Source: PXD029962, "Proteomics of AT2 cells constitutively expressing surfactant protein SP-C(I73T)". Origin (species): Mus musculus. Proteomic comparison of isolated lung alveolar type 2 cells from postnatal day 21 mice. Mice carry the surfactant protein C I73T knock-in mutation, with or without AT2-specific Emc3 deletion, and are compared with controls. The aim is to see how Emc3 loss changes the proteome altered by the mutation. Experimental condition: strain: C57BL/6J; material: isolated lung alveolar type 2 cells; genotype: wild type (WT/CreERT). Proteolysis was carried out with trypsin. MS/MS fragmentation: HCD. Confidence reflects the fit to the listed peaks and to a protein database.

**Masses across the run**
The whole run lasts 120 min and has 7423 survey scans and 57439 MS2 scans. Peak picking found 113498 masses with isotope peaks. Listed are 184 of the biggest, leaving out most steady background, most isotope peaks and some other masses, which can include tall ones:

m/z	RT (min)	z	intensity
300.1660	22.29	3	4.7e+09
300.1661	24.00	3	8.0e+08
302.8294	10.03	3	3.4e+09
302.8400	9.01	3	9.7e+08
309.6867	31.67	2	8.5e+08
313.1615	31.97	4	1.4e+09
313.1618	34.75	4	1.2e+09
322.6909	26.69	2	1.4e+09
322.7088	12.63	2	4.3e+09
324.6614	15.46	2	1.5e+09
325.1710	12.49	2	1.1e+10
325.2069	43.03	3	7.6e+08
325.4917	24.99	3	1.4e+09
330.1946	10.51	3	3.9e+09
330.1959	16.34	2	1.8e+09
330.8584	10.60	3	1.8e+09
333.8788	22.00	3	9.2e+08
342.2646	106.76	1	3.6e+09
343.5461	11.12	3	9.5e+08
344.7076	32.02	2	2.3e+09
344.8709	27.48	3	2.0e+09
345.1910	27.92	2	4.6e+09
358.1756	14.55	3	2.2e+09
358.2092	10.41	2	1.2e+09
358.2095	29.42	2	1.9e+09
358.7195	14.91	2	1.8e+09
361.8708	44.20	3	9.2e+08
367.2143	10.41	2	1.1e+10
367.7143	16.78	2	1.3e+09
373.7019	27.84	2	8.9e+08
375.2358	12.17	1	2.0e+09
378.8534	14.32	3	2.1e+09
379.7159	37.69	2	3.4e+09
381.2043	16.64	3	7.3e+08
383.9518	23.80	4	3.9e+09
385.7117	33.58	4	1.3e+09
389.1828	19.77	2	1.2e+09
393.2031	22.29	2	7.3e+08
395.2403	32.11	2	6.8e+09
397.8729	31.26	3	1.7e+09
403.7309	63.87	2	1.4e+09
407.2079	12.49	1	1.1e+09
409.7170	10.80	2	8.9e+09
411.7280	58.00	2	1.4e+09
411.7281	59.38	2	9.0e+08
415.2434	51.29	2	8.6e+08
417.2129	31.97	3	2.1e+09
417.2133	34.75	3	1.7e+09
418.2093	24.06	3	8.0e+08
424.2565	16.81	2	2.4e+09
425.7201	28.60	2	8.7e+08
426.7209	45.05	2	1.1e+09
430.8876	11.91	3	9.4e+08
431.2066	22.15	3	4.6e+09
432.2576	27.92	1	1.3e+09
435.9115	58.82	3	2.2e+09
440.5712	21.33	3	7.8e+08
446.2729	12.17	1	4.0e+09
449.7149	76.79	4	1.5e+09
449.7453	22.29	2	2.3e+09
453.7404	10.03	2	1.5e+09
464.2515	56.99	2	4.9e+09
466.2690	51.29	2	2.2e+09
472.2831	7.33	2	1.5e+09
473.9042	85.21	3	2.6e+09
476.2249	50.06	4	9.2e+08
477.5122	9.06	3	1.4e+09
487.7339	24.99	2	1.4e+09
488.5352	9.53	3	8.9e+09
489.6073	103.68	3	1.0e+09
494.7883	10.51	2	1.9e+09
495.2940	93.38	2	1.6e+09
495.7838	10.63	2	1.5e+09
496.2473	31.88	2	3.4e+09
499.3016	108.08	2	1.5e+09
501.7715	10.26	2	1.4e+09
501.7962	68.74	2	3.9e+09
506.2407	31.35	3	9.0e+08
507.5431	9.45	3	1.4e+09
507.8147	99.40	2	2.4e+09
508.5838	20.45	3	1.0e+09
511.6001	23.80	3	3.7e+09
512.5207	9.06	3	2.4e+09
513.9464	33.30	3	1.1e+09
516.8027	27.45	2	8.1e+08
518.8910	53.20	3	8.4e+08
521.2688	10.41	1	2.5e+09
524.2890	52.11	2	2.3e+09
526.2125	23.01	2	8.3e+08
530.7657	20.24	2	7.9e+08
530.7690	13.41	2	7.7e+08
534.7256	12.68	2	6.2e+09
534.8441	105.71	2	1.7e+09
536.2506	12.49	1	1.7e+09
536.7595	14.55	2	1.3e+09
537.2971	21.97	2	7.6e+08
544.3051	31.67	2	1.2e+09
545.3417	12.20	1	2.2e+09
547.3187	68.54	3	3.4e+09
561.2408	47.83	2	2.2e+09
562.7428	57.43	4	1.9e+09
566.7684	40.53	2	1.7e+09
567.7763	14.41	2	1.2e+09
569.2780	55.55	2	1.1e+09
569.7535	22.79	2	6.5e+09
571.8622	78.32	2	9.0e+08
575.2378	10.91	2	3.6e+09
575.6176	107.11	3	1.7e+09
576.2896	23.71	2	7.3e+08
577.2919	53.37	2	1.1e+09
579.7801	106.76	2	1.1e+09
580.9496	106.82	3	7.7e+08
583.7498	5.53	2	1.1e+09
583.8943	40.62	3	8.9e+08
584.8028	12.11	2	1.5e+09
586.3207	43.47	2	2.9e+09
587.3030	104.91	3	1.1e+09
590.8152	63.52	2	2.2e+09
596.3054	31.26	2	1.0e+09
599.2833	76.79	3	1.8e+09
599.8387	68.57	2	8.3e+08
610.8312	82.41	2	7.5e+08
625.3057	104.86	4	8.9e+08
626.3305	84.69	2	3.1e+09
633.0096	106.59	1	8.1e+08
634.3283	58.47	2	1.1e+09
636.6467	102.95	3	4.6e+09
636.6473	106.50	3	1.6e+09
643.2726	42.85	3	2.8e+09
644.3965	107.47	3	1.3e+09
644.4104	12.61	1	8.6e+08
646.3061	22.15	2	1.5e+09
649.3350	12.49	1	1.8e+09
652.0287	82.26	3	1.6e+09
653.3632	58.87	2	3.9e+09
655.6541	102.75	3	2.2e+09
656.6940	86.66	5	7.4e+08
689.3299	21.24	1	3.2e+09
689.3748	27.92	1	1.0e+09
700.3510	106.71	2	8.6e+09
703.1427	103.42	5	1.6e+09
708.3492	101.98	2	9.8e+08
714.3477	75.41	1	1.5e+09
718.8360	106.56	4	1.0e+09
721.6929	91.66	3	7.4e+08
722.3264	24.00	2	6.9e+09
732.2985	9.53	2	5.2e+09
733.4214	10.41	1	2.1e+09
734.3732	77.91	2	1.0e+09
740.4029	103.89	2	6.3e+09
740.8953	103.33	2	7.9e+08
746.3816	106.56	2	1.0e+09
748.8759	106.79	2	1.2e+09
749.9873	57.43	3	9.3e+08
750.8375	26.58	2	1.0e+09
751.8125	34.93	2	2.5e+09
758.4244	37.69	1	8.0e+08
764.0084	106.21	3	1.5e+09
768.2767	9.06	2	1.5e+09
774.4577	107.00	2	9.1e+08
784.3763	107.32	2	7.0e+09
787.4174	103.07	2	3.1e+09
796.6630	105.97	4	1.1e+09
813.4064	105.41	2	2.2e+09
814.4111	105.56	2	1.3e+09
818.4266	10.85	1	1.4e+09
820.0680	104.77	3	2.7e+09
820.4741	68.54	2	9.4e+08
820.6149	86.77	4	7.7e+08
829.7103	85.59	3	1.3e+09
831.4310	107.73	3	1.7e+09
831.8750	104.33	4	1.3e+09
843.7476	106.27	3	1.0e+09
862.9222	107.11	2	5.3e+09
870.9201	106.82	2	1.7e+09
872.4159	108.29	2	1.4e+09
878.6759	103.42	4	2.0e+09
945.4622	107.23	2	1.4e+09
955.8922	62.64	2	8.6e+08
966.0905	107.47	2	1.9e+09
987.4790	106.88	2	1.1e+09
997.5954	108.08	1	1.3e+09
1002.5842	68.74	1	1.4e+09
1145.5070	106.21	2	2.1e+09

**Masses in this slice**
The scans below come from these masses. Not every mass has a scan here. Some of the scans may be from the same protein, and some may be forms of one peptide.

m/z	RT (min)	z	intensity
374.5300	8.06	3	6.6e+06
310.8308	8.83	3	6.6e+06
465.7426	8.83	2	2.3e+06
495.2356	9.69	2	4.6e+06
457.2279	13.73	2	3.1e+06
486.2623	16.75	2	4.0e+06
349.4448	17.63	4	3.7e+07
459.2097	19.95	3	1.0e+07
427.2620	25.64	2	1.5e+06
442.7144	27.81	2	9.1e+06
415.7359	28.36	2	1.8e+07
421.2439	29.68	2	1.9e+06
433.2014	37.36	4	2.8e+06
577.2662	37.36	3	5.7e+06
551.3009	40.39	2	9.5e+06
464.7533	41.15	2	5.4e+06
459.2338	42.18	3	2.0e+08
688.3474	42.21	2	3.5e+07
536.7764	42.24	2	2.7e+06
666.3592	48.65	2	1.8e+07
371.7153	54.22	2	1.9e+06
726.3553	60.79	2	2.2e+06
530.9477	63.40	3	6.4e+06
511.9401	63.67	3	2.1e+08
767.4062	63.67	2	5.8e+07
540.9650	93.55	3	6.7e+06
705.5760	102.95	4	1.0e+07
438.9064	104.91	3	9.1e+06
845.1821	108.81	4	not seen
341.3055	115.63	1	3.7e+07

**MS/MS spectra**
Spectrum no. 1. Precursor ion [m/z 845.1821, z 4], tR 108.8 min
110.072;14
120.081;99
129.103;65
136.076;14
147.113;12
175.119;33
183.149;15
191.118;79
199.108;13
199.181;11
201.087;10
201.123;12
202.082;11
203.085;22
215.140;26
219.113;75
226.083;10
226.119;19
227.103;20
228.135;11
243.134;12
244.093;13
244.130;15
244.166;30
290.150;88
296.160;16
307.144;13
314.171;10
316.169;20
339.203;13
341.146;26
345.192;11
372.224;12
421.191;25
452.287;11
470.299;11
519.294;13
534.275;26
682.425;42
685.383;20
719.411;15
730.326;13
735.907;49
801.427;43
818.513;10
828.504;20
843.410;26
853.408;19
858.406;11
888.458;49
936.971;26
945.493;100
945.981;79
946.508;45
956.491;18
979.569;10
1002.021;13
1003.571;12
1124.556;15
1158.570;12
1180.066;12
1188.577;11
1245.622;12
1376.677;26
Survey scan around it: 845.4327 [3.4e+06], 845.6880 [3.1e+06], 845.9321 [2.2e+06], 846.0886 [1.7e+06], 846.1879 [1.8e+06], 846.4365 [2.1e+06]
Proposed sequence: unknown

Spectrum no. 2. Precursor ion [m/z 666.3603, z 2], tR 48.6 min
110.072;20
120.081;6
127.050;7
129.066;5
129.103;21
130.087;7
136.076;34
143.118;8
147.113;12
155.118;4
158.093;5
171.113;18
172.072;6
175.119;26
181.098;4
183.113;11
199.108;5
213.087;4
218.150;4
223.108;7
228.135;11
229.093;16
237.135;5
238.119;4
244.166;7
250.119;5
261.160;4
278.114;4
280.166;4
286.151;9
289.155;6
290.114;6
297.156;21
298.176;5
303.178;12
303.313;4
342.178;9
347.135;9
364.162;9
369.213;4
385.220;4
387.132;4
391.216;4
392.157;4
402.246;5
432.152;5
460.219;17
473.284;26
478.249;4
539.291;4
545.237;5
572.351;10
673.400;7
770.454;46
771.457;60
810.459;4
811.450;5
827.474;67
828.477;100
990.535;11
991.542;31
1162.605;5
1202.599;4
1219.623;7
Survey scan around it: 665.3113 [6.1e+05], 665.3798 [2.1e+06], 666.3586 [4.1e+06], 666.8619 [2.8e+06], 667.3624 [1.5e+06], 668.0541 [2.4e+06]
Proposed sequence: LGGNYGPTVAVQR (prob. 99%)
What each peak is: 827.474 -> y8, 770.454 -> y7, 136.076 -> immonium Y, 175.119 -> y1, 473.284 -> y4, 171.113 -> b2, 229.093 -> int. GGN, 303.178 -> y2, 990.535 -> y9, 228.135 -> b3, 572.351 -> y5, 286.151 -> y2-NH3, 342.178 -> b4, 143.118 -> a2, 673.400 -> y6, 402.246 -> y3, 545.237 -> b6-NH3, 158.093 -> y1-NH3, 298.176 -> int. PTV, 392.157 -> int. GGNY, 385.220 -> y3-NH3, 369.213 -> int. PTVA, 280.166 -> int. PTV-H2O

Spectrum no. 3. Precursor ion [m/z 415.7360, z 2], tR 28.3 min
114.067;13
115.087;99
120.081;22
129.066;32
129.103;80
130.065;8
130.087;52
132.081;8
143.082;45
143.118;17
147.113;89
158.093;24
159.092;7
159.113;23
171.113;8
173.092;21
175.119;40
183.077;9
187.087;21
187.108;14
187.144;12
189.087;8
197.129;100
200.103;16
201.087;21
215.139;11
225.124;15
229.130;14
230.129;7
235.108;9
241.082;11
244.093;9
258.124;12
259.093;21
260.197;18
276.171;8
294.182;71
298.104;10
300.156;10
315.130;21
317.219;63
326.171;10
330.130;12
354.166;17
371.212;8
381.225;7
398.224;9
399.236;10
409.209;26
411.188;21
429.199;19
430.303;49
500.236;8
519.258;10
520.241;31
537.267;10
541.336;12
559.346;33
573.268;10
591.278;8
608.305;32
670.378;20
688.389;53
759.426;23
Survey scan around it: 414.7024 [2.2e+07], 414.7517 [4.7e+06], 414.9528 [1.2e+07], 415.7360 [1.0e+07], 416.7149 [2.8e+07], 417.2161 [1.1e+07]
Proposed sequence: AAEEIGIK (prob. 99%)
What each peak is: 115.087 -> a2, 147.113 -> y1, 129.103 -> y1-H2O, 317.219 -> y3, 688.389 -> y6, 130.087 -> y1-NH3, 430.303 -> y4, 143.082 -> b2, 559.346 -> y5, 759.426 -> y7, 670.378 -> y6-H2O, 429.199 -> int. EEIG, 260.197 -> y2, 541.336 -> y5-H2O, 330.130 -> int. AEE, 300.156 -> int. EIG, 371.212 -> y7-H2O++

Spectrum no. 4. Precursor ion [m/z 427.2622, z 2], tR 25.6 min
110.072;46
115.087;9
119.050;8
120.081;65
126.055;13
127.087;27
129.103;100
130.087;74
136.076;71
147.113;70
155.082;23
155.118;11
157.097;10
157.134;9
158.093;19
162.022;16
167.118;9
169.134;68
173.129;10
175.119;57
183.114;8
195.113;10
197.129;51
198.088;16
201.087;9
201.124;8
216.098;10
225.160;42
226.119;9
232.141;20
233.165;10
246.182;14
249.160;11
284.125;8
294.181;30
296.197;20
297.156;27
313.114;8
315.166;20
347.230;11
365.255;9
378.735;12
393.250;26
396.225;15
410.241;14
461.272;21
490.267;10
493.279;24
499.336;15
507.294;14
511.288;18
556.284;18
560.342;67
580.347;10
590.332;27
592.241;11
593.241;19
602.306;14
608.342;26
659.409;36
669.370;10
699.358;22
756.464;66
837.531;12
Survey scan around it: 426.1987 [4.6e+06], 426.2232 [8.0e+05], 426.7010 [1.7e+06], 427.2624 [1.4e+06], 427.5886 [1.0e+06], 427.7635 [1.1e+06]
Proposed sequence: PPVVNTVK (prob. 99%)
What each peak is: 129.103 -> y1-H2O, 130.087 -> y1-NH3, 147.113 -> y1, 560.342 -> y5, 756.464 -> y7, 659.409 -> y6, 294.181 -> b3, 297.156 -> int. VNT-H2O, 590.332 -> b6-H2O, 393.250 -> b4, 608.342 -> b6, 461.272 -> y4, 296.197 -> int. PVV, 315.166 -> int. VNT, 511.288 -> int. PVVNT, 507.294 -> b5, 246.182 -> y2, 410.241 -> int. PVVN, 378.735 -> y7++, 347.230 -> y3, 490.267 -> b5-NH3, 580.347 -> a6, 195.113 -> b2, 365.255 -> a4, 167.118 -> a2

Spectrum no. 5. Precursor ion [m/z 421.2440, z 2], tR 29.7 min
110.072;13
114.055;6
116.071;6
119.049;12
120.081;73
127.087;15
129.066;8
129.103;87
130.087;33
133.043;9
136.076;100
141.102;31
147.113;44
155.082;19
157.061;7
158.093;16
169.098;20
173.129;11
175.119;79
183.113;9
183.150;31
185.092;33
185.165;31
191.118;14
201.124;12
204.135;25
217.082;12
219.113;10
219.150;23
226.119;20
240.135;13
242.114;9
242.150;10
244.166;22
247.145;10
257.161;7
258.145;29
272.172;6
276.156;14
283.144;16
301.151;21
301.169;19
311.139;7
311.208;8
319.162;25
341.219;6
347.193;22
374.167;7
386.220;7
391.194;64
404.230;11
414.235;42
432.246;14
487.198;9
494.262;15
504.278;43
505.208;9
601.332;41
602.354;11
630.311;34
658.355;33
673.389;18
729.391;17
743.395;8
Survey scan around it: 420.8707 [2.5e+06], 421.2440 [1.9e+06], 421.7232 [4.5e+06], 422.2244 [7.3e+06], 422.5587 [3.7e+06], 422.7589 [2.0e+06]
Proposed sequence: APAGILN(deam)GK (prob. 99%)
What each peak is: 129.103 -> y1-H2O, 147.113 -> y1, 414.235 -> y4-H2O, 130.087 -> y1-NH3, 141.102 -> a2, 319.162 -> y3, 204.135 -> y2, 301.151 -> y3-H2O, 169.098 -> b2, 673.389 -> y7, 432.246 -> y4, 240.135 -> b3, 602.354 -> y6

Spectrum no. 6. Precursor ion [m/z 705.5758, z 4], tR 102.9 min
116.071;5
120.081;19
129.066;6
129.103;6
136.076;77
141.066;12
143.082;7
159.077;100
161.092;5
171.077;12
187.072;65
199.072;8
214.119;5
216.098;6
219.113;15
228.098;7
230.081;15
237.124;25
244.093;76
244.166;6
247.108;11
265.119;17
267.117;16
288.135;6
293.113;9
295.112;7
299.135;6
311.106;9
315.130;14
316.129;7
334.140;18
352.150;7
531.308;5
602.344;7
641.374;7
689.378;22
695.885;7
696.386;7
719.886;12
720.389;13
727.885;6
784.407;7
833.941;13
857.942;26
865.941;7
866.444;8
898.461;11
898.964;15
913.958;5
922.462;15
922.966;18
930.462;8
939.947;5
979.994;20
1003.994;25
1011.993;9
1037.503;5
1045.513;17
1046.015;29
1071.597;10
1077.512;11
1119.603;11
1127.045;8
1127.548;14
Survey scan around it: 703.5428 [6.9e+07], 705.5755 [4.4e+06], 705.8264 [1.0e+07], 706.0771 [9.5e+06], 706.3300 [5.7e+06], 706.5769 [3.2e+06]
Proposed sequence: DAGASTYM(ox)YEFEYRPSFVSAMRPK (prob. 99%)
What each peak is: 159.077 -> a2, 136.076 -> immonium Y, 244.093 -> b3, 187.072 -> b2, 1046.015 -> y17-CH4SO++ iso1, 857.942 -> y14++, 1003.994 -> y16++, 237.124 -> int. TY-CO, 689.378 -> y6, 120.081 -> immonium F, 922.966 -> y15++ iso1, 334.140 -> int. STY-H2O, 1045.513 -> y17-CH4SO++, 265.119 -> int. TY, 922.462 -> y15++, 315.130 -> b4, 720.389 -> y12++ iso1, 719.886 -> y12++, 1077.512 -> y17++, 1119.603 -> y10, 247.108 -> int. TY-H2O, 311.106 -> int. YM(ox), 293.113 -> int. YE, 352.150 -> int. STY, 602.344 -> y5, 784.407 -> y13++, 216.098 -> a3, 129.066 -> int. AG, 244.166 -> y2, 129.103 -> y1-H2O, 913.958 -> y15-NH3++, 531.308 -> y4

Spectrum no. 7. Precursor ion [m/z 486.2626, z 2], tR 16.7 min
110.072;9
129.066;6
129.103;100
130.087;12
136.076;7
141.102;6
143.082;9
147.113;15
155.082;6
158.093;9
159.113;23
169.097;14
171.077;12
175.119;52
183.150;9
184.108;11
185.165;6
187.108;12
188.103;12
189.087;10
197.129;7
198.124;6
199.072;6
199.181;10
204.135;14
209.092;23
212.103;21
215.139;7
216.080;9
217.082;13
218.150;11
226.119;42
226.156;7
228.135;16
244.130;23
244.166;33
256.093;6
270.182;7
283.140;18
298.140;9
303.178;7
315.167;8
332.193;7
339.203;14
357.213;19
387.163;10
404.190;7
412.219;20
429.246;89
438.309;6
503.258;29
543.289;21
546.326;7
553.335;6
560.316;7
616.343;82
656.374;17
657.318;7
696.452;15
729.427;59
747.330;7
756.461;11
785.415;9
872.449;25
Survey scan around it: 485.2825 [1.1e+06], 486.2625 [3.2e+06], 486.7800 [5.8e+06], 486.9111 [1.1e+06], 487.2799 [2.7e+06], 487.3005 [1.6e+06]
Proposed sequence: VSELNPNAK (prob. 99%)
What each peak is: 129.103 -> y1-H2O, 429.246 -> y4, 872.449 -> y8, 159.113 -> a2, 543.289 -> y5, 412.219 -> y4-NH3, 283.140 -> int. PNA, 656.374 -> y6, 147.113 -> y1, 169.097 -> b2-H2O, 187.108 -> b2, 130.087 -> y1-NH3, 218.150 -> y2, 785.415 -> y7, 298.140 -> b3-H2O, 315.167 -> y3-NH3, 332.193 -> y3

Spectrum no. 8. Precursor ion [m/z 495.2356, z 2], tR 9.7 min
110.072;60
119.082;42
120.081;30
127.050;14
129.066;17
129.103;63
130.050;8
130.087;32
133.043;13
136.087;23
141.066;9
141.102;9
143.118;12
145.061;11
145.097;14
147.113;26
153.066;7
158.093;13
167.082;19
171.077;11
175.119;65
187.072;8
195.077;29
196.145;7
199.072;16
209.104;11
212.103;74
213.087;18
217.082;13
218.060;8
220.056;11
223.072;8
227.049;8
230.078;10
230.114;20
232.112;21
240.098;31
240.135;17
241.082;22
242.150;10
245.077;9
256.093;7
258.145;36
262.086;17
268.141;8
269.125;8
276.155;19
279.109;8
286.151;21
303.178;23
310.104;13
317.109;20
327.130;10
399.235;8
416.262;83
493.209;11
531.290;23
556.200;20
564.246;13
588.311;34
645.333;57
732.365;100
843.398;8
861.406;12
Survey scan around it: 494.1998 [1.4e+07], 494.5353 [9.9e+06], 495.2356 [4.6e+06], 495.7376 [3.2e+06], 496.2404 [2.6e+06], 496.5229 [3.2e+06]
Proposed sequence: QESGGDLQR (prob. 99%)
What each peak is: 732.365 -> y7, 416.262 -> y3, 175.119 -> y1, 645.333 -> y6, 588.311 -> y5, 240.098 -> b2-H2O, 303.178 -> y2, 531.290 -> y4, 241.082 -> b2-NH3, 286.151 -> y2-NH3, 556.200 -> b6-H2O, 230.114 -> a2, 317.109 -> int. SGGD, 158.093 -> y1-NH3, 861.406 -> y8, 230.078 -> int. GGD, 327.130 -> b3-H2O, 843.398 -> y8-H2O, 399.235 -> y3-NH3

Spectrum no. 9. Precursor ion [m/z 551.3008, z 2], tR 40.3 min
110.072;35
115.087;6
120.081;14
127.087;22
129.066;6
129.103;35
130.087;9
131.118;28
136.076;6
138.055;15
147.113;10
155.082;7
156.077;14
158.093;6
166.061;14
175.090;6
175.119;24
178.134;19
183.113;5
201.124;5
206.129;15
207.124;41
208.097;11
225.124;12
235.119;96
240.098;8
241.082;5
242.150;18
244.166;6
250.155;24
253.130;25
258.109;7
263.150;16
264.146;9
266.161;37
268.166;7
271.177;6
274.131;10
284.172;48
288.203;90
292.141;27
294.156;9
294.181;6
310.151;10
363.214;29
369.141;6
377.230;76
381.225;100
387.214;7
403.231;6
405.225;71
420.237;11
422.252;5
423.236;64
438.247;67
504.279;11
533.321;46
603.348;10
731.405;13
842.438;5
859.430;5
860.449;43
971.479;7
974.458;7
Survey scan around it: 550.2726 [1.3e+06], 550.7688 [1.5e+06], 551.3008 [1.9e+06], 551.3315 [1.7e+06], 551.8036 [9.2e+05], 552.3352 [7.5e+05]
Proposed sequence: LQEQVTDLR (prob. 99%)
What each peak is: 288.203 -> y2, 860.449 -> y7, 175.119 -> y1, 242.150 -> b2, 731.405 -> y6, 225.124 -> b2-NH3, 504.279 -> y4, 603.348 -> y5, 971.479 -> y8-NH3, 158.093 -> y1-NH3, 271.177 -> y2-NH3, 403.231 -> y3, 842.438 -> y7-H2O

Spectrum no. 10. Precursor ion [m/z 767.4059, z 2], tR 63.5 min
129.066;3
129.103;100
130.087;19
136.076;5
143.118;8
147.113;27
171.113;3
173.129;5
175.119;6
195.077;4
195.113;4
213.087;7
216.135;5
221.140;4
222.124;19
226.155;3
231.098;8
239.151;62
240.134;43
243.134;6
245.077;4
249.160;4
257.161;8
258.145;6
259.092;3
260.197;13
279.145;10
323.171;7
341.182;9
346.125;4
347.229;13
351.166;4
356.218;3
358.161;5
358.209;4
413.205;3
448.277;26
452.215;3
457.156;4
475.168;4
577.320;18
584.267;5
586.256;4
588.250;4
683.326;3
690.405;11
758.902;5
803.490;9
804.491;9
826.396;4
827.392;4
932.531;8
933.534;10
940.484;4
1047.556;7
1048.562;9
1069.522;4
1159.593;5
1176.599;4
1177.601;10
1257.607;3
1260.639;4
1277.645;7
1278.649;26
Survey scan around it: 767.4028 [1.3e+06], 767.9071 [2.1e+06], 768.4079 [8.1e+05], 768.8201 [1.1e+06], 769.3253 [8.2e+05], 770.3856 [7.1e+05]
Proposed sequence: QKTEDELLETSLK (prob. 99%)
What each peak is: 129.103 -> y1-H2O, 239.151 -> b2-H2O, 240.134 -> b2-NH3, 147.113 -> y1, 448.277 -> y4, 130.087 -> y1-NH3, 577.320 -> y5, 347.229 -> y3, 260.197 -> y2, 690.405 -> y6, 933.534 -> y8 iso1, 804.491 -> y7 iso1, 803.490 -> y7, 341.182 -> b3-NH3, 1048.562 -> y9 iso1, 932.531 -> y8, 257.161 -> b2, 231.098 -> int. TE, 1047.556 -> y9, 1277.645 -> y11, 213.087 -> int. TE-H2O, 243.134 -> int. EL, 584.267 -> b5-H2O, 358.161 -> int. DEL, 245.077 -> int. ED, 346.125 -> int. TED, 358.209 -> b3, 1176.599 -> y10, 475.168 -> int. TEDE, 826.396 -> b7-H2O, 356.218 -> int. ELL

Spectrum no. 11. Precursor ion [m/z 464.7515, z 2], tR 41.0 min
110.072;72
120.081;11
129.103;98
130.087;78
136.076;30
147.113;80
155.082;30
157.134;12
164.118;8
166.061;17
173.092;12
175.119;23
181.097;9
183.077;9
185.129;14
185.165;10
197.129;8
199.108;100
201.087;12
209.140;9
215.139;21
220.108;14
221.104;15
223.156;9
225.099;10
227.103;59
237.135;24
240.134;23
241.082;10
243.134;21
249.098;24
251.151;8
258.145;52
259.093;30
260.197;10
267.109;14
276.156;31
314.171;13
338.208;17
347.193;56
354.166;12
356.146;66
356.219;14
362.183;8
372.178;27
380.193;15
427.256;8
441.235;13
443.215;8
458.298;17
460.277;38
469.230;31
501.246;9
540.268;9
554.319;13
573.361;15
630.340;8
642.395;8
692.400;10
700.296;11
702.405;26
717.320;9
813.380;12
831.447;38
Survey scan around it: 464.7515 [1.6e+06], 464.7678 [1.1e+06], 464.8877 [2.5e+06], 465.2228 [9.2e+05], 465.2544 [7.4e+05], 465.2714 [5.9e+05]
Proposed sequence: PEEILAEK (prob. 90%)
What each peak is: 199.108 -> a2, 129.103 -> y1-H2O, 147.113 -> y1, 130.087 -> y1-NH3, 356.146 -> b3, 227.103 -> b2, 347.193 -> y3, 258.145 -> y2-H2O, 460.277 -> y4, 831.447 -> y7, 276.156 -> y2, 469.230 -> b4, 259.093 -> int. EE, 372.178 -> int. EEI, 702.405 -> y6, 243.134 -> int. EI, 215.139 -> int. EI-CO, 338.208 -> int. EIL-H2O, 573.361 -> y5, 356.219 -> int. EIL, 185.129 -> int. LA, 441.235 -> a4, 314.171 -> int. LAE, 157.134 -> int. LA-CO, 201.087 -> int. AE, 354.166 -> int. EEI-H2O, 173.092 -> int. AE-CO, 241.082 -> int. EE-H2O, 183.077 -> int. AE-H2O, 427.256 -> int. EILA

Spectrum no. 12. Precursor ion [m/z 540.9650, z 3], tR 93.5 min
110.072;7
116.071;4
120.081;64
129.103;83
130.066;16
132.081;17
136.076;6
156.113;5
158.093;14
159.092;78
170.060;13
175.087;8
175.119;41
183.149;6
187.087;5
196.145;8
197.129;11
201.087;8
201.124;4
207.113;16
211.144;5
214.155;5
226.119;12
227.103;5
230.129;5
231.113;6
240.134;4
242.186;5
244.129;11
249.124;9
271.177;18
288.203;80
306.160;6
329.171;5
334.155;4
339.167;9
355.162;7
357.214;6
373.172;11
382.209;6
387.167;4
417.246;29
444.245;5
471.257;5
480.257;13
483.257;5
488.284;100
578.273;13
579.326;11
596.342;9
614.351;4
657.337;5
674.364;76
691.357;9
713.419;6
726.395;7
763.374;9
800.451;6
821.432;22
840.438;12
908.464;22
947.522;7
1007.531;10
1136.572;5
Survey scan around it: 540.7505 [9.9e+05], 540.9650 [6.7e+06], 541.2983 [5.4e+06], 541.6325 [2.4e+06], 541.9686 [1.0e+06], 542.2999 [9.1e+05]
Proposed sequence: LKDKEVSFWAELR (prob. 95%)
What each peak is: 488.284 -> y4, 288.203 -> y2, 159.092 -> immonium W, 674.364 -> y5, 120.081 -> immonium F, 175.119 -> y1, 417.246 -> y3, 821.432 -> y6, 908.464 -> y7, 271.177 -> y2-NH3, 158.093 -> y1-NH3, 373.172 -> int. DKE, 244.129 -> int. KD, 1007.531 -> y8, 596.342 -> b5-H2O, 201.087 -> int. AE, 355.162 -> int. DKE-H2O, 947.522 -> b8, 713.419 -> b6, 306.160 -> int. FW-CO, 357.214 -> b3, 800.451 -> b7, 329.171 -> y5-NH3++, 242.186 -> b2, 471.257 -> y4-NH3, 1136.572 -> y9, 657.337 -> y5-NH3, 444.245 -> int. KEVS, 614.351 -> b5, 387.167 -> int. WAE, 334.155 -> int. FW

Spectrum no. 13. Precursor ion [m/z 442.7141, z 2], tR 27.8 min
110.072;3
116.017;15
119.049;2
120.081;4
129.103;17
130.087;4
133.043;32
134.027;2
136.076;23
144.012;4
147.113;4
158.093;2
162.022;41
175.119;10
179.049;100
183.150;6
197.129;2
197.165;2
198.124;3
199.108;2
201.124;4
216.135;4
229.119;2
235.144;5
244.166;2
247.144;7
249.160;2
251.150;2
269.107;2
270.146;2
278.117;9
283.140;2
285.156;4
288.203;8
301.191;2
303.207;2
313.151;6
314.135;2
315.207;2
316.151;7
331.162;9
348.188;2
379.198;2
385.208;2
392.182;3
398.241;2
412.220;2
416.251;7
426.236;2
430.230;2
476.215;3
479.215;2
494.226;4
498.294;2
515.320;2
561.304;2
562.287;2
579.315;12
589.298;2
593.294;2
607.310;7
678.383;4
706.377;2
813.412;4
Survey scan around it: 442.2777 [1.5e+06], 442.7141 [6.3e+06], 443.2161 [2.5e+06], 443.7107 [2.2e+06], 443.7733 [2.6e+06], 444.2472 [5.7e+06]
Proposed sequence: KSDIYVC(cam) (prob. 90%)
What each peak is: 179.049 -> y1, 133.043 -> immonium C(cam), 136.076 -> immonium Y, 579.315 -> a5, 278.117 -> y2, 331.162 -> b3, 316.151 -> int. SDI, 607.310 -> b5, 313.151 -> b3-H2O, 216.135 -> b2, 678.383 -> a6, 392.182 -> int. DIY, 198.124 -> b2-H2O, 589.298 -> b5-H2O, 426.236 -> b4-H2O, 479.215 -> int. SDIY, 199.108 -> b2-NH3, 706.377 -> b6, 314.135 -> b3-NH3

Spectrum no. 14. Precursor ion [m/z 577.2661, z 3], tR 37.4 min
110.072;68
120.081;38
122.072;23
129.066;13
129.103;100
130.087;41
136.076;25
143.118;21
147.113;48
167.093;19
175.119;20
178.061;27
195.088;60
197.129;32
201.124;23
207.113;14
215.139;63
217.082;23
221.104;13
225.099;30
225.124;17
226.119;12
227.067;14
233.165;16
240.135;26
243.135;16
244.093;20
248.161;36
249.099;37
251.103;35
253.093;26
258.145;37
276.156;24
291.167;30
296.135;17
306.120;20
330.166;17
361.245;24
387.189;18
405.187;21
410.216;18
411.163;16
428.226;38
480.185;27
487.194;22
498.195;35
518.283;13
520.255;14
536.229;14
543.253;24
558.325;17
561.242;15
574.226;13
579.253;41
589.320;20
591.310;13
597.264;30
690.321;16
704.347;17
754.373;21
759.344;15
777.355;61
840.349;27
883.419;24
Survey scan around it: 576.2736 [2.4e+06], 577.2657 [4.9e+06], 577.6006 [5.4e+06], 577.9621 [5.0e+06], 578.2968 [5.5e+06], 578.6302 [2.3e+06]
Proposed sequence: GHTDSVQDISFDHSGK (prob. 99%)
What each peak is: 129.103 -> y1-H2O, 110.072 -> immonium H, 777.355 -> y7, 195.088 -> b2, 147.113 -> y1, 579.253 -> b6-H2O, 130.087 -> y1-NH3, 428.226 -> y4, 120.081 -> immonium F, 498.195 -> b5, 597.264 -> b6, 291.167 -> y3, 840.349 -> b8, 480.185 -> b5-H2O, 543.253 -> y5, 487.194 -> int. SFDH, 167.093 -> a2, 410.216 -> y4-H2O, 296.135 -> b3, 690.321 -> y6, 411.163 -> b4, 759.344 -> y7-H2O

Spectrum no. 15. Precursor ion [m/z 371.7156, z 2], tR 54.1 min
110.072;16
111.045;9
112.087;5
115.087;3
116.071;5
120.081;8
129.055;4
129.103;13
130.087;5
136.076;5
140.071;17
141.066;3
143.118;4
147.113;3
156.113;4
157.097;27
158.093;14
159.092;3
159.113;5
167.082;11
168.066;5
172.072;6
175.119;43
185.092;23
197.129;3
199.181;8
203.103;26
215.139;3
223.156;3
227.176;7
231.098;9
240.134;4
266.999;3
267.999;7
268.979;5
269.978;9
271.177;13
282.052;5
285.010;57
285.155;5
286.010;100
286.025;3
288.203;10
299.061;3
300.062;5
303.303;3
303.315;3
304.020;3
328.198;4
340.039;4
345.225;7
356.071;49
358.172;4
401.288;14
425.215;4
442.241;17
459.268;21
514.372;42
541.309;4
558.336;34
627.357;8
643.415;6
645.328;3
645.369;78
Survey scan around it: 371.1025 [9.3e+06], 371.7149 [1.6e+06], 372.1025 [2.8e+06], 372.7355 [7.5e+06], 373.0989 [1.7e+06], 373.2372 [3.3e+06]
Proposed sequence: PSVNGIR (prob. 99%)
What each peak is: 645.369 -> y6, 175.119 -> y1, 558.336 -> y5, 157.097 -> a2, 185.092 -> b2, 459.268 -> y4, 442.241 -> y4-NH3, 158.093 -> y1-NH3, 271.177 -> y2-NH3, 167.082 -> b2-H2O, 288.203 -> y2, 627.357 -> y6-H2O, 345.225 -> y3, 285.155 -> int. NGI, 112.087 -> immonium R-NH3, 541.309 -> y5-NH3, 328.198 -> y3-NH3, 358.172 -> int. SVNG

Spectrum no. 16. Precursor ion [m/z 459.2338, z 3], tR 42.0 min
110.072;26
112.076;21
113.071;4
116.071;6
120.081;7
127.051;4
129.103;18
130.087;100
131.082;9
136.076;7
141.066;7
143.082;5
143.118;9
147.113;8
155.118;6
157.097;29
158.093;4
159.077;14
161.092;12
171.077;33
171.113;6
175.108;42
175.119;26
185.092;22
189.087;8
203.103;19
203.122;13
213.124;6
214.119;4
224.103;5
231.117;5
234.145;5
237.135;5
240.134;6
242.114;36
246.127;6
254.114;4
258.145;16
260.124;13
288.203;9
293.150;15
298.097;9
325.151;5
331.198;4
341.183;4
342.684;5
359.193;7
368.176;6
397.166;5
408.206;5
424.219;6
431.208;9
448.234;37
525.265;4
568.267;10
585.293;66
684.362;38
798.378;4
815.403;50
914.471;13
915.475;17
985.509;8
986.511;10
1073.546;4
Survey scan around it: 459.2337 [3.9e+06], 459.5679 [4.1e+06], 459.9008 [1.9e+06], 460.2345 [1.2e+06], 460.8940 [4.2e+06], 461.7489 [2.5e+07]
Proposed sequence: TTTSAVMVHC(cam)LR (prob. 99%)
What each peak is: 585.293 -> y4, 815.403 -> y6, 175.108 -> a2, 684.362 -> y5, 448.234 -> y3, 242.114 -> int. TSA-H2O, 171.077 -> int. TS-H2O, 110.072 -> immonium H, 175.119 -> y1, 185.092 -> b2-H2O, 203.103 -> b2, 258.145 -> int. SAV, 293.150 -> y4++, 159.077 -> int. SA, 203.122 -> int. VM-CO, 260.124 -> int. TSA, 914.471 -> y7, 161.092 -> int. TS-CO, 568.267 -> y4-NH3, 288.203 -> y2, 431.208 -> y3-NH3, 143.118 -> int. AV-CO, 131.082 -> int. SA-CO, 298.097 -> int. HC(cam), 985.509 -> y8, 189.087 -> int. TS, 359.193 -> int. TSAV, 141.066 -> int. SA-H2O, 368.176 -> int. MVH, 171.113 -> int. AV, 240.134 -> int. SAV-H2O, 342.684 -> y5++, 231.117 -> int. VM, 237.135 -> int. VH, 408.206 -> y6++, 397.166 -> int. VHC(cam), 798.378 -> y6-NH3, 158.093 -> y1-NH3

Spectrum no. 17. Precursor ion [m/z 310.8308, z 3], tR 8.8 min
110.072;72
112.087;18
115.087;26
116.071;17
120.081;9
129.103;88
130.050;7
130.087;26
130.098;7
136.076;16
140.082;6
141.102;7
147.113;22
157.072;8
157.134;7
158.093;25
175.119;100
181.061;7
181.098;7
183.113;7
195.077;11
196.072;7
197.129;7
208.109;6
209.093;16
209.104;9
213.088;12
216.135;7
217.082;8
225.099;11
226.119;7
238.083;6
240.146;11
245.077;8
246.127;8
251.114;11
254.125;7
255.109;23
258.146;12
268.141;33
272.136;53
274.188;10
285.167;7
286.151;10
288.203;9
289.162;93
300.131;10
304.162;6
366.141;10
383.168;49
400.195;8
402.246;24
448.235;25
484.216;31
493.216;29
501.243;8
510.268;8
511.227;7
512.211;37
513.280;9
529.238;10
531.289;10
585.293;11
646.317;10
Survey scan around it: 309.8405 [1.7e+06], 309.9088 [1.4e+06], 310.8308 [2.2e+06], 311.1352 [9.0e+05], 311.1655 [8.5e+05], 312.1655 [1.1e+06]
Proposed sequence: QRDELNR (prob. 99%)
What each peak is: 175.119 -> y1, 289.162 -> y2, 272.136 -> y2-NH3, 383.168 -> b3-NH3, 512.211 -> b4-NH3, 268.141 -> b2-NH3, 158.093 -> y1-NH3, 402.246 -> y3, 112.087 -> immonium R-NH3, 529.238 -> b4, 646.317 -> y5, 531.289 -> y4, 513.280 -> y4-H2O, 400.195 -> b3, 245.077 -> int. DE, 501.243 -> a4, 217.082 -> int. DE-CO, 285.167 -> b2, 511.227 -> b4-H2O

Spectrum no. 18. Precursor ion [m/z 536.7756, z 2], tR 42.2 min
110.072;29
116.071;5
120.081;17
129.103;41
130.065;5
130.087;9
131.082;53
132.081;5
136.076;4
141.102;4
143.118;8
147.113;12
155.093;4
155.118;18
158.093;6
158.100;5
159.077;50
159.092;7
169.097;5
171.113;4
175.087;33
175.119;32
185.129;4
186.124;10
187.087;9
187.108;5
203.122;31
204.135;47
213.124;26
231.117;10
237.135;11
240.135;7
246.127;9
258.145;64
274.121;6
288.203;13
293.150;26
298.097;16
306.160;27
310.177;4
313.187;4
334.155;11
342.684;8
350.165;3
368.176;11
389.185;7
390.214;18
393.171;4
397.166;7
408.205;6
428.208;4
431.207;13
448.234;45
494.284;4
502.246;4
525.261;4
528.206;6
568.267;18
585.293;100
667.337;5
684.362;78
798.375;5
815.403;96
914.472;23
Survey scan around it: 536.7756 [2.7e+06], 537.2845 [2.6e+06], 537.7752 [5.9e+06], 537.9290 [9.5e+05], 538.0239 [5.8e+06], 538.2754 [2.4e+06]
Relative to scan 16, the neutral mass is about 303.14 Da lighter. Recurring here: that scan's y3, y4, y4++, y5, y5++, y6, y6++ and y7.
Proposed sequence: SAVMVHC(cam)LR (prob. 99%)
What each peak is: 585.293 -> y4, 815.403 -> y6, 684.362 -> y5, 258.145 -> b3, 131.082 -> a2, 159.077 -> b2, 448.234 -> y3, 175.119 -> y1, 203.122 -> int. VM-CO, 110.072 -> immonium H, 293.150 -> y4++, 914.472 -> y7, 568.267 -> y4-NH3, 298.097 -> int. HC(cam), 288.203 -> y2, 431.207 -> y3-NH3, 368.176 -> int. MVH, 237.135 -> int. VH, 231.117 -> int. VM, 246.127 -> int. C(cam)L-CO, 143.118 -> int. AV-CO, 342.684 -> y5++, 389.185 -> b4, 240.135 -> b3-H2O, 397.166 -> int. VHC(cam), 408.205 -> y6++, 274.121 -> int. C(cam)L, 528.206 -> int. MVHC(cam), 158.093 -> y1-NH3, 798.375 -> y6-NH3, 667.337 -> y5-NH3, 393.171 -> b7++, 171.113 -> int. AV

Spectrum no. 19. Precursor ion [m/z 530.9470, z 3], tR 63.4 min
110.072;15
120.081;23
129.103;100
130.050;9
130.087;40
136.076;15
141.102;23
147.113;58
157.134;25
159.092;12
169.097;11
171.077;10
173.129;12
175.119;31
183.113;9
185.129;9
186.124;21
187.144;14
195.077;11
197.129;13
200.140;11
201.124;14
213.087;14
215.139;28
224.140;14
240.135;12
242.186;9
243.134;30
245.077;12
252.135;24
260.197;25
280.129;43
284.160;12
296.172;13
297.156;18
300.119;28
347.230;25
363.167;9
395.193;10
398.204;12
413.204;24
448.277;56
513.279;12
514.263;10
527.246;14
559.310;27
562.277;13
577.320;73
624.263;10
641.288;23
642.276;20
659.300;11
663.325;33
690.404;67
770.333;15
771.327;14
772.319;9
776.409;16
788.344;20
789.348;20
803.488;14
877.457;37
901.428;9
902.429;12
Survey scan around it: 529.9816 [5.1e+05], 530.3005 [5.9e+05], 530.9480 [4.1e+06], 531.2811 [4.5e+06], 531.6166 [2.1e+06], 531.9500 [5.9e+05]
Against scan 10, the neutral mass is about 57.02 Da heavier. The peaks in common include that scan's y1, y2, y3, y4, y5, y6 and y7.
Proposed sequence: QK(cam)TEDELLETSLK (prob. 60%); or (cam)-QKTEDELLETSLK (prob. 10%)
The doubt is over which residue is modified.
What each peak is under the best match: 129.103 -> y1-H2O, 577.320 -> y5, 690.404 -> y6, 147.113 -> y1, 448.277 -> y4, 130.087 -> y1-NH3, 243.134 -> int. EL, 215.139 -> int. EL-CO, 559.310 -> y5-H2O, 260.197 -> y2, 347.230 -> y3, 641.288 -> b5-H2O, 789.348 -> b6 iso1, 642.276 -> b5-NH3, 788.344 -> b6, 297.156 -> b2-NH3, 770.333 -> b6-H2O, 201.124 -> int. SL, 803.488 -> y7, 527.246 -> b4-NH3, 296.172 -> b2-H2O, 173.129 -> int. SL-CO, 398.204 -> b3-NH3, 245.077 -> int. ED, 659.300 -> b5, 901.428 -> b7, 183.113 -> int. SL-H2O, 242.186 -> y2-H2O

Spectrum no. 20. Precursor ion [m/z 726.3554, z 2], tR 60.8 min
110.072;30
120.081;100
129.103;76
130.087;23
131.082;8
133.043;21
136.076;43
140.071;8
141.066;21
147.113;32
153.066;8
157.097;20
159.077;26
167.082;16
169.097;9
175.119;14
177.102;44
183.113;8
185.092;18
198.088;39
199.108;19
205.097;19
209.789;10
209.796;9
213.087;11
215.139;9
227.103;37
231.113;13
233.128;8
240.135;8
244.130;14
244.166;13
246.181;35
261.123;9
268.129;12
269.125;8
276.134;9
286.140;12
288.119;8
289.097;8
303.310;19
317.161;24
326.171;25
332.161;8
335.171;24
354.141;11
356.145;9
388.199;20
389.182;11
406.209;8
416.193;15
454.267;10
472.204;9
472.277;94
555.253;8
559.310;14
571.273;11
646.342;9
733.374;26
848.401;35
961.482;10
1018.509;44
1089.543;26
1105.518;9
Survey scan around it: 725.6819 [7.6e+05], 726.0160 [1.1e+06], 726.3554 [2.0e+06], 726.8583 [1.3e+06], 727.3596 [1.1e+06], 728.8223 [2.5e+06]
Proposed sequence: GTGFAGIDSSSPEVK (prob. 99%)
What each peak is: 120.081 -> immonium F, 472.277 -> y4, 129.103 -> y1-H2O, 1018.509 -> y10, 177.102 -> int. GF-CO, 198.088 -> b3-H2O, 227.103 -> int. PE, 848.401 -> y8, 246.181 -> y2, 147.113 -> y1, 159.077 -> b2, 733.374 -> y7, 1089.543 -> y11, 326.171 -> int. PEV, 130.087 -> y1-NH3, 141.066 -> b2-H2O, 157.097 -> int. SP-CO, 205.097 -> int. GF, 199.108 -> int. PE-CO, 185.092 -> int. SP, 167.082 -> int. SP-H2O, 416.193 -> b5-H2O, 559.310 -> y5, 286.140 -> int. GID, 454.267 -> y4-H2O, 961.482 -> y9, 276.134 -> int. GFA, 646.342 -> y6, 131.082 -> a2

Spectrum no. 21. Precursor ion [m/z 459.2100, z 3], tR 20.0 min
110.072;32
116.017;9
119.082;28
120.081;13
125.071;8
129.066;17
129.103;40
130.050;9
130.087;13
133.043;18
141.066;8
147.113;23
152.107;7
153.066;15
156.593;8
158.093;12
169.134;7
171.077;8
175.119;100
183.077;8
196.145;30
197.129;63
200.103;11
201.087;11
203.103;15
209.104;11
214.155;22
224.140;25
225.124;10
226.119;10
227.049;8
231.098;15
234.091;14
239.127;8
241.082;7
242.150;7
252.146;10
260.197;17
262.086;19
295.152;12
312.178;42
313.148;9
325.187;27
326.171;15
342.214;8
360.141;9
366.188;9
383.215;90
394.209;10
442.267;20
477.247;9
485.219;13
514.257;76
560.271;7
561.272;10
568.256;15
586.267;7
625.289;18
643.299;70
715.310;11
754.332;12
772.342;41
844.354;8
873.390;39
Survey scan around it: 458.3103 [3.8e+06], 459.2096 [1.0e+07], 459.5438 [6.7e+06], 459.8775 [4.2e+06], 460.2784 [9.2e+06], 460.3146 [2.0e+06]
Proposed sequence: QLTC(cam)TEEMAHR (prob. 99%)
What each peak is: 175.119 -> y1, 383.215 -> y3, 514.257 -> y4, 643.299 -> y5, 312.178 -> y2, 772.342 -> y6, 873.390 -> y7, 110.072 -> immonium H, 325.187 -> b3-H2O, 224.140 -> b2-H2O, 214.155 -> a2, 262.086 -> int. TC(cam), 625.289 -> y5-H2O, 133.043 -> immonium C(cam), 231.098 -> int. TE, 326.171 -> b3-NH3, 203.103 -> int. TE-CO, 234.091 -> int. TC(cam)-CO, 485.219 -> b4-H2O, 754.332 -> y6-H2O, 295.152 -> y2-NH3, 158.093 -> y1-NH3, 209.104 -> int. AH, 715.310 -> b6-H2O, 225.124 -> b2-NH3, 366.188 -> y3-NH3, 360.141 -> int. TEE, 313.148 -> y5-H2O++, 844.354 -> b7-H2O, 156.593 -> y2++, 586.267 -> b5-H2O, 242.150 -> b2

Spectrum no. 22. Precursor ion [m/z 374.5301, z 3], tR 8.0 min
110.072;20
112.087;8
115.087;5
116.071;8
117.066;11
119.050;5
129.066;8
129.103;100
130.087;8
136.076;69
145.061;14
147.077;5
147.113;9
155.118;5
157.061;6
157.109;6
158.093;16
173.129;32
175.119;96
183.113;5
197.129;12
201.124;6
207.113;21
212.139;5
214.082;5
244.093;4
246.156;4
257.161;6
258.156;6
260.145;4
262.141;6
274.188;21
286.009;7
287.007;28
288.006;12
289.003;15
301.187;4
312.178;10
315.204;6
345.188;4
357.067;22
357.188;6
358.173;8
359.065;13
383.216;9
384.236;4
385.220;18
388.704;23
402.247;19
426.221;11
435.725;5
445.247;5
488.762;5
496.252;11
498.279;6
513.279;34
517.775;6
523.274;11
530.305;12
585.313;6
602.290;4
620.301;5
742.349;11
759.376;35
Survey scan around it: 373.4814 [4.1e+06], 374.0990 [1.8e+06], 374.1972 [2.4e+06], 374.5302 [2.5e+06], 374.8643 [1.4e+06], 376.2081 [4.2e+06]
Proposed sequence: AYKGGDQQVR (prob. 99%)
What each peak is: 175.119 -> y1, 136.076 -> immonium Y, 759.376 -> y7, 513.279 -> y4-NH3, 207.113 -> a2, 274.188 -> y2, 402.247 -> y3, 385.220 -> y3-NH3, 158.093 -> y1-NH3, 530.305 -> y4, 742.349 -> y7-NH3, 112.087 -> immonium R-NH3, 358.173 -> int. KGGD, 157.109 -> y1-H2O, 257.161 -> y2-NH3, 435.725 -> y8-NH3++, 244.093 -> int. DQ, 345.188 -> b3-H2O, 384.236 -> y3-H2O

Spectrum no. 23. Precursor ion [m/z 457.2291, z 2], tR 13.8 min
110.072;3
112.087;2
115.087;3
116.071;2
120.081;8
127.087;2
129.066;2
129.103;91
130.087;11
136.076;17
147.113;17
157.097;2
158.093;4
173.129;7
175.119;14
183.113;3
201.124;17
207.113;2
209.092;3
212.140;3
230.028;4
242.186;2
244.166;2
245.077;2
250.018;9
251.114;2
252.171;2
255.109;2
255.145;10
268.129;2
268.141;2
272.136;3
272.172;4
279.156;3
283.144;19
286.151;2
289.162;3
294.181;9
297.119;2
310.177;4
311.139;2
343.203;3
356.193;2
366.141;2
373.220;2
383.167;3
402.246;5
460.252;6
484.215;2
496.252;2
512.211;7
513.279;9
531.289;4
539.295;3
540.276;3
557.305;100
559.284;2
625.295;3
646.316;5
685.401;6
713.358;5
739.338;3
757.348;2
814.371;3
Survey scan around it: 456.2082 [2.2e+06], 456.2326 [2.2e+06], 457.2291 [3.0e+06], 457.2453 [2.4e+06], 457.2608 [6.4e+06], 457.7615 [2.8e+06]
Against scan 17, this peptide measures about 17.03 Da lighter. The peaks in common include that scan's y1, y2, y3, y4 and y5. Shifted by that mass: that scan's b2 to 268.141, b3 to 383.167, b4 to 512.211.
Proposed sequence: (pyro)-QRDELNR (prob. 90%)
What each peak is: 175.119 -> y1, 513.279 -> y4-H2O, 512.211 -> b4, 646.316 -> y5, 402.246 -> y3, 158.093 -> y1-NH3, 531.289 -> y4, 289.162 -> y2, 739.338 -> b6, 383.167 -> b3, 272.136 -> y2-NH3, 625.295 -> b5, 112.087 -> immonium R-NH3, 484.215 -> a4, 366.141 -> b3-NH3, 268.141 -> b2, 251.114 -> b2-NH3

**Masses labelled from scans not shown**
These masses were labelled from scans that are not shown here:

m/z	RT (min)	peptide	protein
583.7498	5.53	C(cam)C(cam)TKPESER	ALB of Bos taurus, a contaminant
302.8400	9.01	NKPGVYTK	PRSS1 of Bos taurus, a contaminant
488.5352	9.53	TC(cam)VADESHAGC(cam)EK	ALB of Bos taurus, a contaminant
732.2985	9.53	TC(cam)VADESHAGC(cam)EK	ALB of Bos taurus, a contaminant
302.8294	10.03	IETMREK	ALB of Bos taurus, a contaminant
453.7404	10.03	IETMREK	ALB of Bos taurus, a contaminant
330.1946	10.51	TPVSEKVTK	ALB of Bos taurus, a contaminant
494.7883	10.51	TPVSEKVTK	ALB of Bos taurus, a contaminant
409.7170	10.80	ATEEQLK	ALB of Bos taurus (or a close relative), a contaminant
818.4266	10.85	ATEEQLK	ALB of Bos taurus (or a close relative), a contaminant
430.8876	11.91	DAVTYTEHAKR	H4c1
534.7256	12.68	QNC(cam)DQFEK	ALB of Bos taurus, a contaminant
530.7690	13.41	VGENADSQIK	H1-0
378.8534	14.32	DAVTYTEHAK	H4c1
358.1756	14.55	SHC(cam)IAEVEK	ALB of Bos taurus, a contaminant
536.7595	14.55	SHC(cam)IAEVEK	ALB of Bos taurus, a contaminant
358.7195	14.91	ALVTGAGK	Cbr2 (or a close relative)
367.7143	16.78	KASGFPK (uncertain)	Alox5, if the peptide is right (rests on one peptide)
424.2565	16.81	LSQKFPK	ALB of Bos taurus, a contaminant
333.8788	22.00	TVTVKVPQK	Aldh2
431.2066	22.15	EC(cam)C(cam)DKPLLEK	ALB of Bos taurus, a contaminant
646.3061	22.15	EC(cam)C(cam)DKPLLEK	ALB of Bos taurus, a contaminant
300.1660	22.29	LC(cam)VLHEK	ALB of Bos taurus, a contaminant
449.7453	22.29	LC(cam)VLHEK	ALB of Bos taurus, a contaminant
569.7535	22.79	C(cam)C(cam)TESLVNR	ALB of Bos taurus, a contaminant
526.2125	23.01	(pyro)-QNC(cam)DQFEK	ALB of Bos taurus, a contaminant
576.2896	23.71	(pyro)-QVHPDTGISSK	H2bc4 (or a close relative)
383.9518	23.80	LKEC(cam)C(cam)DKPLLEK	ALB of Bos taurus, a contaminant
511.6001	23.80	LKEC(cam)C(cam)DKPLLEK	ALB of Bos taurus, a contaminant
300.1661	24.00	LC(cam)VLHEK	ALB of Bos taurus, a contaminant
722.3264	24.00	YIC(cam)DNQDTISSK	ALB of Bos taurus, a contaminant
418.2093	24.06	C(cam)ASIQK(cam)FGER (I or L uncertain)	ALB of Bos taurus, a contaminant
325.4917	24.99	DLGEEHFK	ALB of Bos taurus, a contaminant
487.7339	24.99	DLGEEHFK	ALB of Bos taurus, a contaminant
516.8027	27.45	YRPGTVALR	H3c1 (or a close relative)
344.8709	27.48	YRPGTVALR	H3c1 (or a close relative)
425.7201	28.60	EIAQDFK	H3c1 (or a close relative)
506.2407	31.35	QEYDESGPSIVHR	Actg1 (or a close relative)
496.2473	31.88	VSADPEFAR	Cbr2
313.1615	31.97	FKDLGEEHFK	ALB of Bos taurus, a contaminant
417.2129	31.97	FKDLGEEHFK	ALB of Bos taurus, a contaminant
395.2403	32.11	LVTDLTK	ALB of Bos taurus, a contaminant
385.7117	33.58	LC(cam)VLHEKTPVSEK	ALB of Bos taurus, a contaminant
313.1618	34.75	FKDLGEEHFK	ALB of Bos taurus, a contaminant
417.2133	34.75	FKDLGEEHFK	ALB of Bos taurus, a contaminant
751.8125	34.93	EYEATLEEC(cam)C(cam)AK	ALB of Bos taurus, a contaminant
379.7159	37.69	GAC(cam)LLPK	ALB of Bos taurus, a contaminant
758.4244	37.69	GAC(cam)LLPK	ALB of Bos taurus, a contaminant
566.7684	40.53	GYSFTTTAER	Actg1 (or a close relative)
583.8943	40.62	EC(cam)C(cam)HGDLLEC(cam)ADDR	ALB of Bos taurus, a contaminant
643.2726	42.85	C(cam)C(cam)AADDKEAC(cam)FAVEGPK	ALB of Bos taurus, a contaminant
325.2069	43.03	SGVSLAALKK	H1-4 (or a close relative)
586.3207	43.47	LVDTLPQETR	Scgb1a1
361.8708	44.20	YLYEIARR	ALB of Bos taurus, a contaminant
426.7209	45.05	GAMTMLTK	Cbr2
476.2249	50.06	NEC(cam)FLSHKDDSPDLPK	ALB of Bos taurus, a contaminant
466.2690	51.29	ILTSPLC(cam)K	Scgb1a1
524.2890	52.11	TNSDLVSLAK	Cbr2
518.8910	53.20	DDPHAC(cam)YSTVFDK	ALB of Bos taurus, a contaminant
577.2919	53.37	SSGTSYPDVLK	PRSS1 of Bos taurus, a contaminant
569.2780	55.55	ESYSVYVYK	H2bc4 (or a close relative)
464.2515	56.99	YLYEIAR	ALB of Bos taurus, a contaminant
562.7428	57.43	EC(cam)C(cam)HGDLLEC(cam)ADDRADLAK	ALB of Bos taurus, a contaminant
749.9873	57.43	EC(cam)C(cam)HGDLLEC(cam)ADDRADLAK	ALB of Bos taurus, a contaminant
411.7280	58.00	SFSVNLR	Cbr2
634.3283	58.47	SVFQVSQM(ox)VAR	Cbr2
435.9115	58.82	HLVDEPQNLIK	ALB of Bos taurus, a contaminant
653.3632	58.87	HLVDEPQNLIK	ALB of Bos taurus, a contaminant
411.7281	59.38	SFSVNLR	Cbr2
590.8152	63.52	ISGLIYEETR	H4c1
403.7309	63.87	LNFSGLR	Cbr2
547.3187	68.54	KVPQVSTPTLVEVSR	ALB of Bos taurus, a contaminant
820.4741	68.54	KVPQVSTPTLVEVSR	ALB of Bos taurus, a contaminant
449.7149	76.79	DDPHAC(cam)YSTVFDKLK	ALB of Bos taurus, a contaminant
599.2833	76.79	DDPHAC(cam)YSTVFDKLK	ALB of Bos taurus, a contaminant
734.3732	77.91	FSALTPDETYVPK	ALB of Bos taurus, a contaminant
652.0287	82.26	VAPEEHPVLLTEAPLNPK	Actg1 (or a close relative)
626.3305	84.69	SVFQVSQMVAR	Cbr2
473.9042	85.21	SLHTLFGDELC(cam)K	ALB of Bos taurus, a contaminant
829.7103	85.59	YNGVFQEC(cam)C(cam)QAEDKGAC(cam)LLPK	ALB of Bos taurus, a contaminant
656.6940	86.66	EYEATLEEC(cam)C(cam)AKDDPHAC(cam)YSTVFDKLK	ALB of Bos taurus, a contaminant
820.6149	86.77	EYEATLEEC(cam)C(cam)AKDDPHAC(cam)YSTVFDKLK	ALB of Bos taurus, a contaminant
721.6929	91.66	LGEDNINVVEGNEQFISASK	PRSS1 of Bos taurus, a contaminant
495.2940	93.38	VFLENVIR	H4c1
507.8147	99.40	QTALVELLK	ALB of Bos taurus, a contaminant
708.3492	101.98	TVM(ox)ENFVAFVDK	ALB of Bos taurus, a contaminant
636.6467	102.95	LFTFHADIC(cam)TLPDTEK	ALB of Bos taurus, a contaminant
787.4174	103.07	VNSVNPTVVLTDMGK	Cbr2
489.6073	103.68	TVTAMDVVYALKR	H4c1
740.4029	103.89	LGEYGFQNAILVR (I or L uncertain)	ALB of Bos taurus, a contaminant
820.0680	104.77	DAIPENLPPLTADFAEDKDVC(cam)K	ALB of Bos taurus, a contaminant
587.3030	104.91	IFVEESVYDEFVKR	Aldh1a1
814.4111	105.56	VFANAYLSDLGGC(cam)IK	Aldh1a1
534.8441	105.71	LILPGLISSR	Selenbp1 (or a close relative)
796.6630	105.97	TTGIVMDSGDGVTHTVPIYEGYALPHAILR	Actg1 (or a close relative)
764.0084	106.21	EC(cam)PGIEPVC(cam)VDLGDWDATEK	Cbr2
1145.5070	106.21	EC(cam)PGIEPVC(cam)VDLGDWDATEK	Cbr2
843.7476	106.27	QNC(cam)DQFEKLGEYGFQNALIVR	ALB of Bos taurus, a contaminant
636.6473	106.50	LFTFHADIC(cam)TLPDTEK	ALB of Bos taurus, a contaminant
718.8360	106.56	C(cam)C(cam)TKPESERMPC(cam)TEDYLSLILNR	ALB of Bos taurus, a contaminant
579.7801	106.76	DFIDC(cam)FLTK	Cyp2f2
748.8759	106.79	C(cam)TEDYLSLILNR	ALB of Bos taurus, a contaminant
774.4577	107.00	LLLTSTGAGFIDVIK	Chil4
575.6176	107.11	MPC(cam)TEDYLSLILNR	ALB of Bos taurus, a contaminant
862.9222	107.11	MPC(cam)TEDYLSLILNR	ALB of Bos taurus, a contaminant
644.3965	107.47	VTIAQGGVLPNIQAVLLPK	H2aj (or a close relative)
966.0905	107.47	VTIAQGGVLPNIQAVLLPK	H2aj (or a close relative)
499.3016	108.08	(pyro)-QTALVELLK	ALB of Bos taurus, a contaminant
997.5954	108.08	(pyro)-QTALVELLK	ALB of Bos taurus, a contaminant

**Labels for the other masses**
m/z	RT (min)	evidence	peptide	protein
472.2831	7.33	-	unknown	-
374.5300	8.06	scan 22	AYKGGDQQVR	Bcat2
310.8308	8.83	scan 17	QRDELNR	Pafah1b1
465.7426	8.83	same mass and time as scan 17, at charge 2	QRDELNR	Pafah1b1
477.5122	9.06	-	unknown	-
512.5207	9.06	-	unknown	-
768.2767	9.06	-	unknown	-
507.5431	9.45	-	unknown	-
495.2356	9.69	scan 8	QESGGDLQR	Itga3
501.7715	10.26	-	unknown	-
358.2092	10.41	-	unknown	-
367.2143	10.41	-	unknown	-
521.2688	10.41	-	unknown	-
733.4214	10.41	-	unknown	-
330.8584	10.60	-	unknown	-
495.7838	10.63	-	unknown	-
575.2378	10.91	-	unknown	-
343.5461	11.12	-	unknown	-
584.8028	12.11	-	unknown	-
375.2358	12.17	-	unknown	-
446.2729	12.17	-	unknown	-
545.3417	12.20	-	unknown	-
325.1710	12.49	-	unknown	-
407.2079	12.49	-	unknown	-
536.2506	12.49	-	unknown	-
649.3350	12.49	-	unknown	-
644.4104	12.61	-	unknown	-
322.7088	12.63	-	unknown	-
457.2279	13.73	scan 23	(pyro)-QRDELNR	Pafah1b1
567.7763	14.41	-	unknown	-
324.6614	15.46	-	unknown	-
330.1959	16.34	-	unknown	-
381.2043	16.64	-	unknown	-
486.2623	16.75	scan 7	VSELNPNAK	Larp4b
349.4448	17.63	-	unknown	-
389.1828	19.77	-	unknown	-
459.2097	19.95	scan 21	QLTC(cam)TEEMAHR	Nherf2
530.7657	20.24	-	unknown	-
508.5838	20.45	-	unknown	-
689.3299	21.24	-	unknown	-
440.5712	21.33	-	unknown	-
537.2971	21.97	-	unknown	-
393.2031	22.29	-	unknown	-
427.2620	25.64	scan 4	PPVVNTVK	Ces1d
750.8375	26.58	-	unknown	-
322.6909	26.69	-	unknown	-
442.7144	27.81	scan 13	KSDIYVC(cam)	Gdi2 (or a close relative)
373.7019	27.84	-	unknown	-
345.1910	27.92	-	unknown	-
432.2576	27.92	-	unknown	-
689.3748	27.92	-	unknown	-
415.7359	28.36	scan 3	AAEEIGIK	Mthfd1
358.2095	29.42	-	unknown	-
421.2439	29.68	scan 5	APAGILN(deam)GK	Mthfd1
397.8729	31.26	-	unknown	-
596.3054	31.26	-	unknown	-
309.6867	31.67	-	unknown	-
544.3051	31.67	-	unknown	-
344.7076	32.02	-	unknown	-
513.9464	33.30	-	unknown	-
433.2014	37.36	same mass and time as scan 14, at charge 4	GHTDSVQDISFDHSGK	Pafah1b1
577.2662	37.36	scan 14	GHTDSVQDISFDHSGK	Pafah1b1
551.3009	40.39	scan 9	LQEQVTDLR	Tpr
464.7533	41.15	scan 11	PEEILAEK	Ces1d (or a close relative)
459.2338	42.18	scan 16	TTTSAVMVHC(cam)LR	Ces1d
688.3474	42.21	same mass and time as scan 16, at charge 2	TTTSAVMVHC(cam)LR	Ces1d
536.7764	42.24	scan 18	SAVMVHC(cam)LR	Ces1d
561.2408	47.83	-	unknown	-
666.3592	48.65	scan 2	LGGNYGPTVAVQR	Bcat2
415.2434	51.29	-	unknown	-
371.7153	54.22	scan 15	PSVNGIR	Mthfd1
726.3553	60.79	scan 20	GTGFAGIDSSSPEVK	Pcbp1
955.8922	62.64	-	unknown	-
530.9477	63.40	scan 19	QK(cam)TEDELLETSLK (uncertain)	Ces1d, if the peptide is right
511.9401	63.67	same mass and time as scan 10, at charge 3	QKTEDELLETSLK	Ces1d
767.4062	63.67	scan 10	QKTEDELLETSLK	Ces1d
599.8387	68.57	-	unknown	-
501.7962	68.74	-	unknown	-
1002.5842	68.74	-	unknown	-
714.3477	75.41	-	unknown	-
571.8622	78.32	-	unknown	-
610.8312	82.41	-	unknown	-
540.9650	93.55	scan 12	LKDKEVSFWAELR	Ces1d
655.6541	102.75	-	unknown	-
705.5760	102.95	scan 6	DAGASTYM(ox)YEFEYRPSFVSAMRPK	Ces1d
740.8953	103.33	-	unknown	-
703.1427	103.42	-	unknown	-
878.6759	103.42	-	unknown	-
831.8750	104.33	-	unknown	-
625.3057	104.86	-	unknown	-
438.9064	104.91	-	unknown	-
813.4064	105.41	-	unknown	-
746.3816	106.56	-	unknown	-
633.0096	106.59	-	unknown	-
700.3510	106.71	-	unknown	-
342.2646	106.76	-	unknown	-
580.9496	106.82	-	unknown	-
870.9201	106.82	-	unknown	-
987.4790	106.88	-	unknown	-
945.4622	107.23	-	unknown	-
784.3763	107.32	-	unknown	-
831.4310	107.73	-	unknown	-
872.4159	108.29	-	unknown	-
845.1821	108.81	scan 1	unknown	-
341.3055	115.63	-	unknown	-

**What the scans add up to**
- Scans 2 and 22: 2 peptides of Branched-chain-amino-acid aminotransferase, mitochondrial (Bcat2, O35855). These scans cover residues 108-117 and 231-243 of its 393 residues.
- Scans 3, 5 and 15: 3 peptides of C-1-tetrahydrofolate synthase, cytoplasmic (Mthfd1, Q922D8). These scans cover residues 2-10, 59-66 and 481-487 of its 935 residues.
- Scans 4, 6, 10, 11, 12, 16 and 18: 7 peptides of Carboxylesterase 1D (Ces1d, Q8VCT4). These scans cover residues 23-30, 275-299, 331-338, 437-460 and 537-549 of its 565 residues. 1 of the peptides could also come from a close relative. Scan 19 may belong here too.
- Scans 14, 17 and 23: 2 peptides of Platelet-activating factor acetylhydrolase IB subunit beta (Pafah1b1, P63005). These scans cover residues 7-13 and 148-163 of its 410 residues.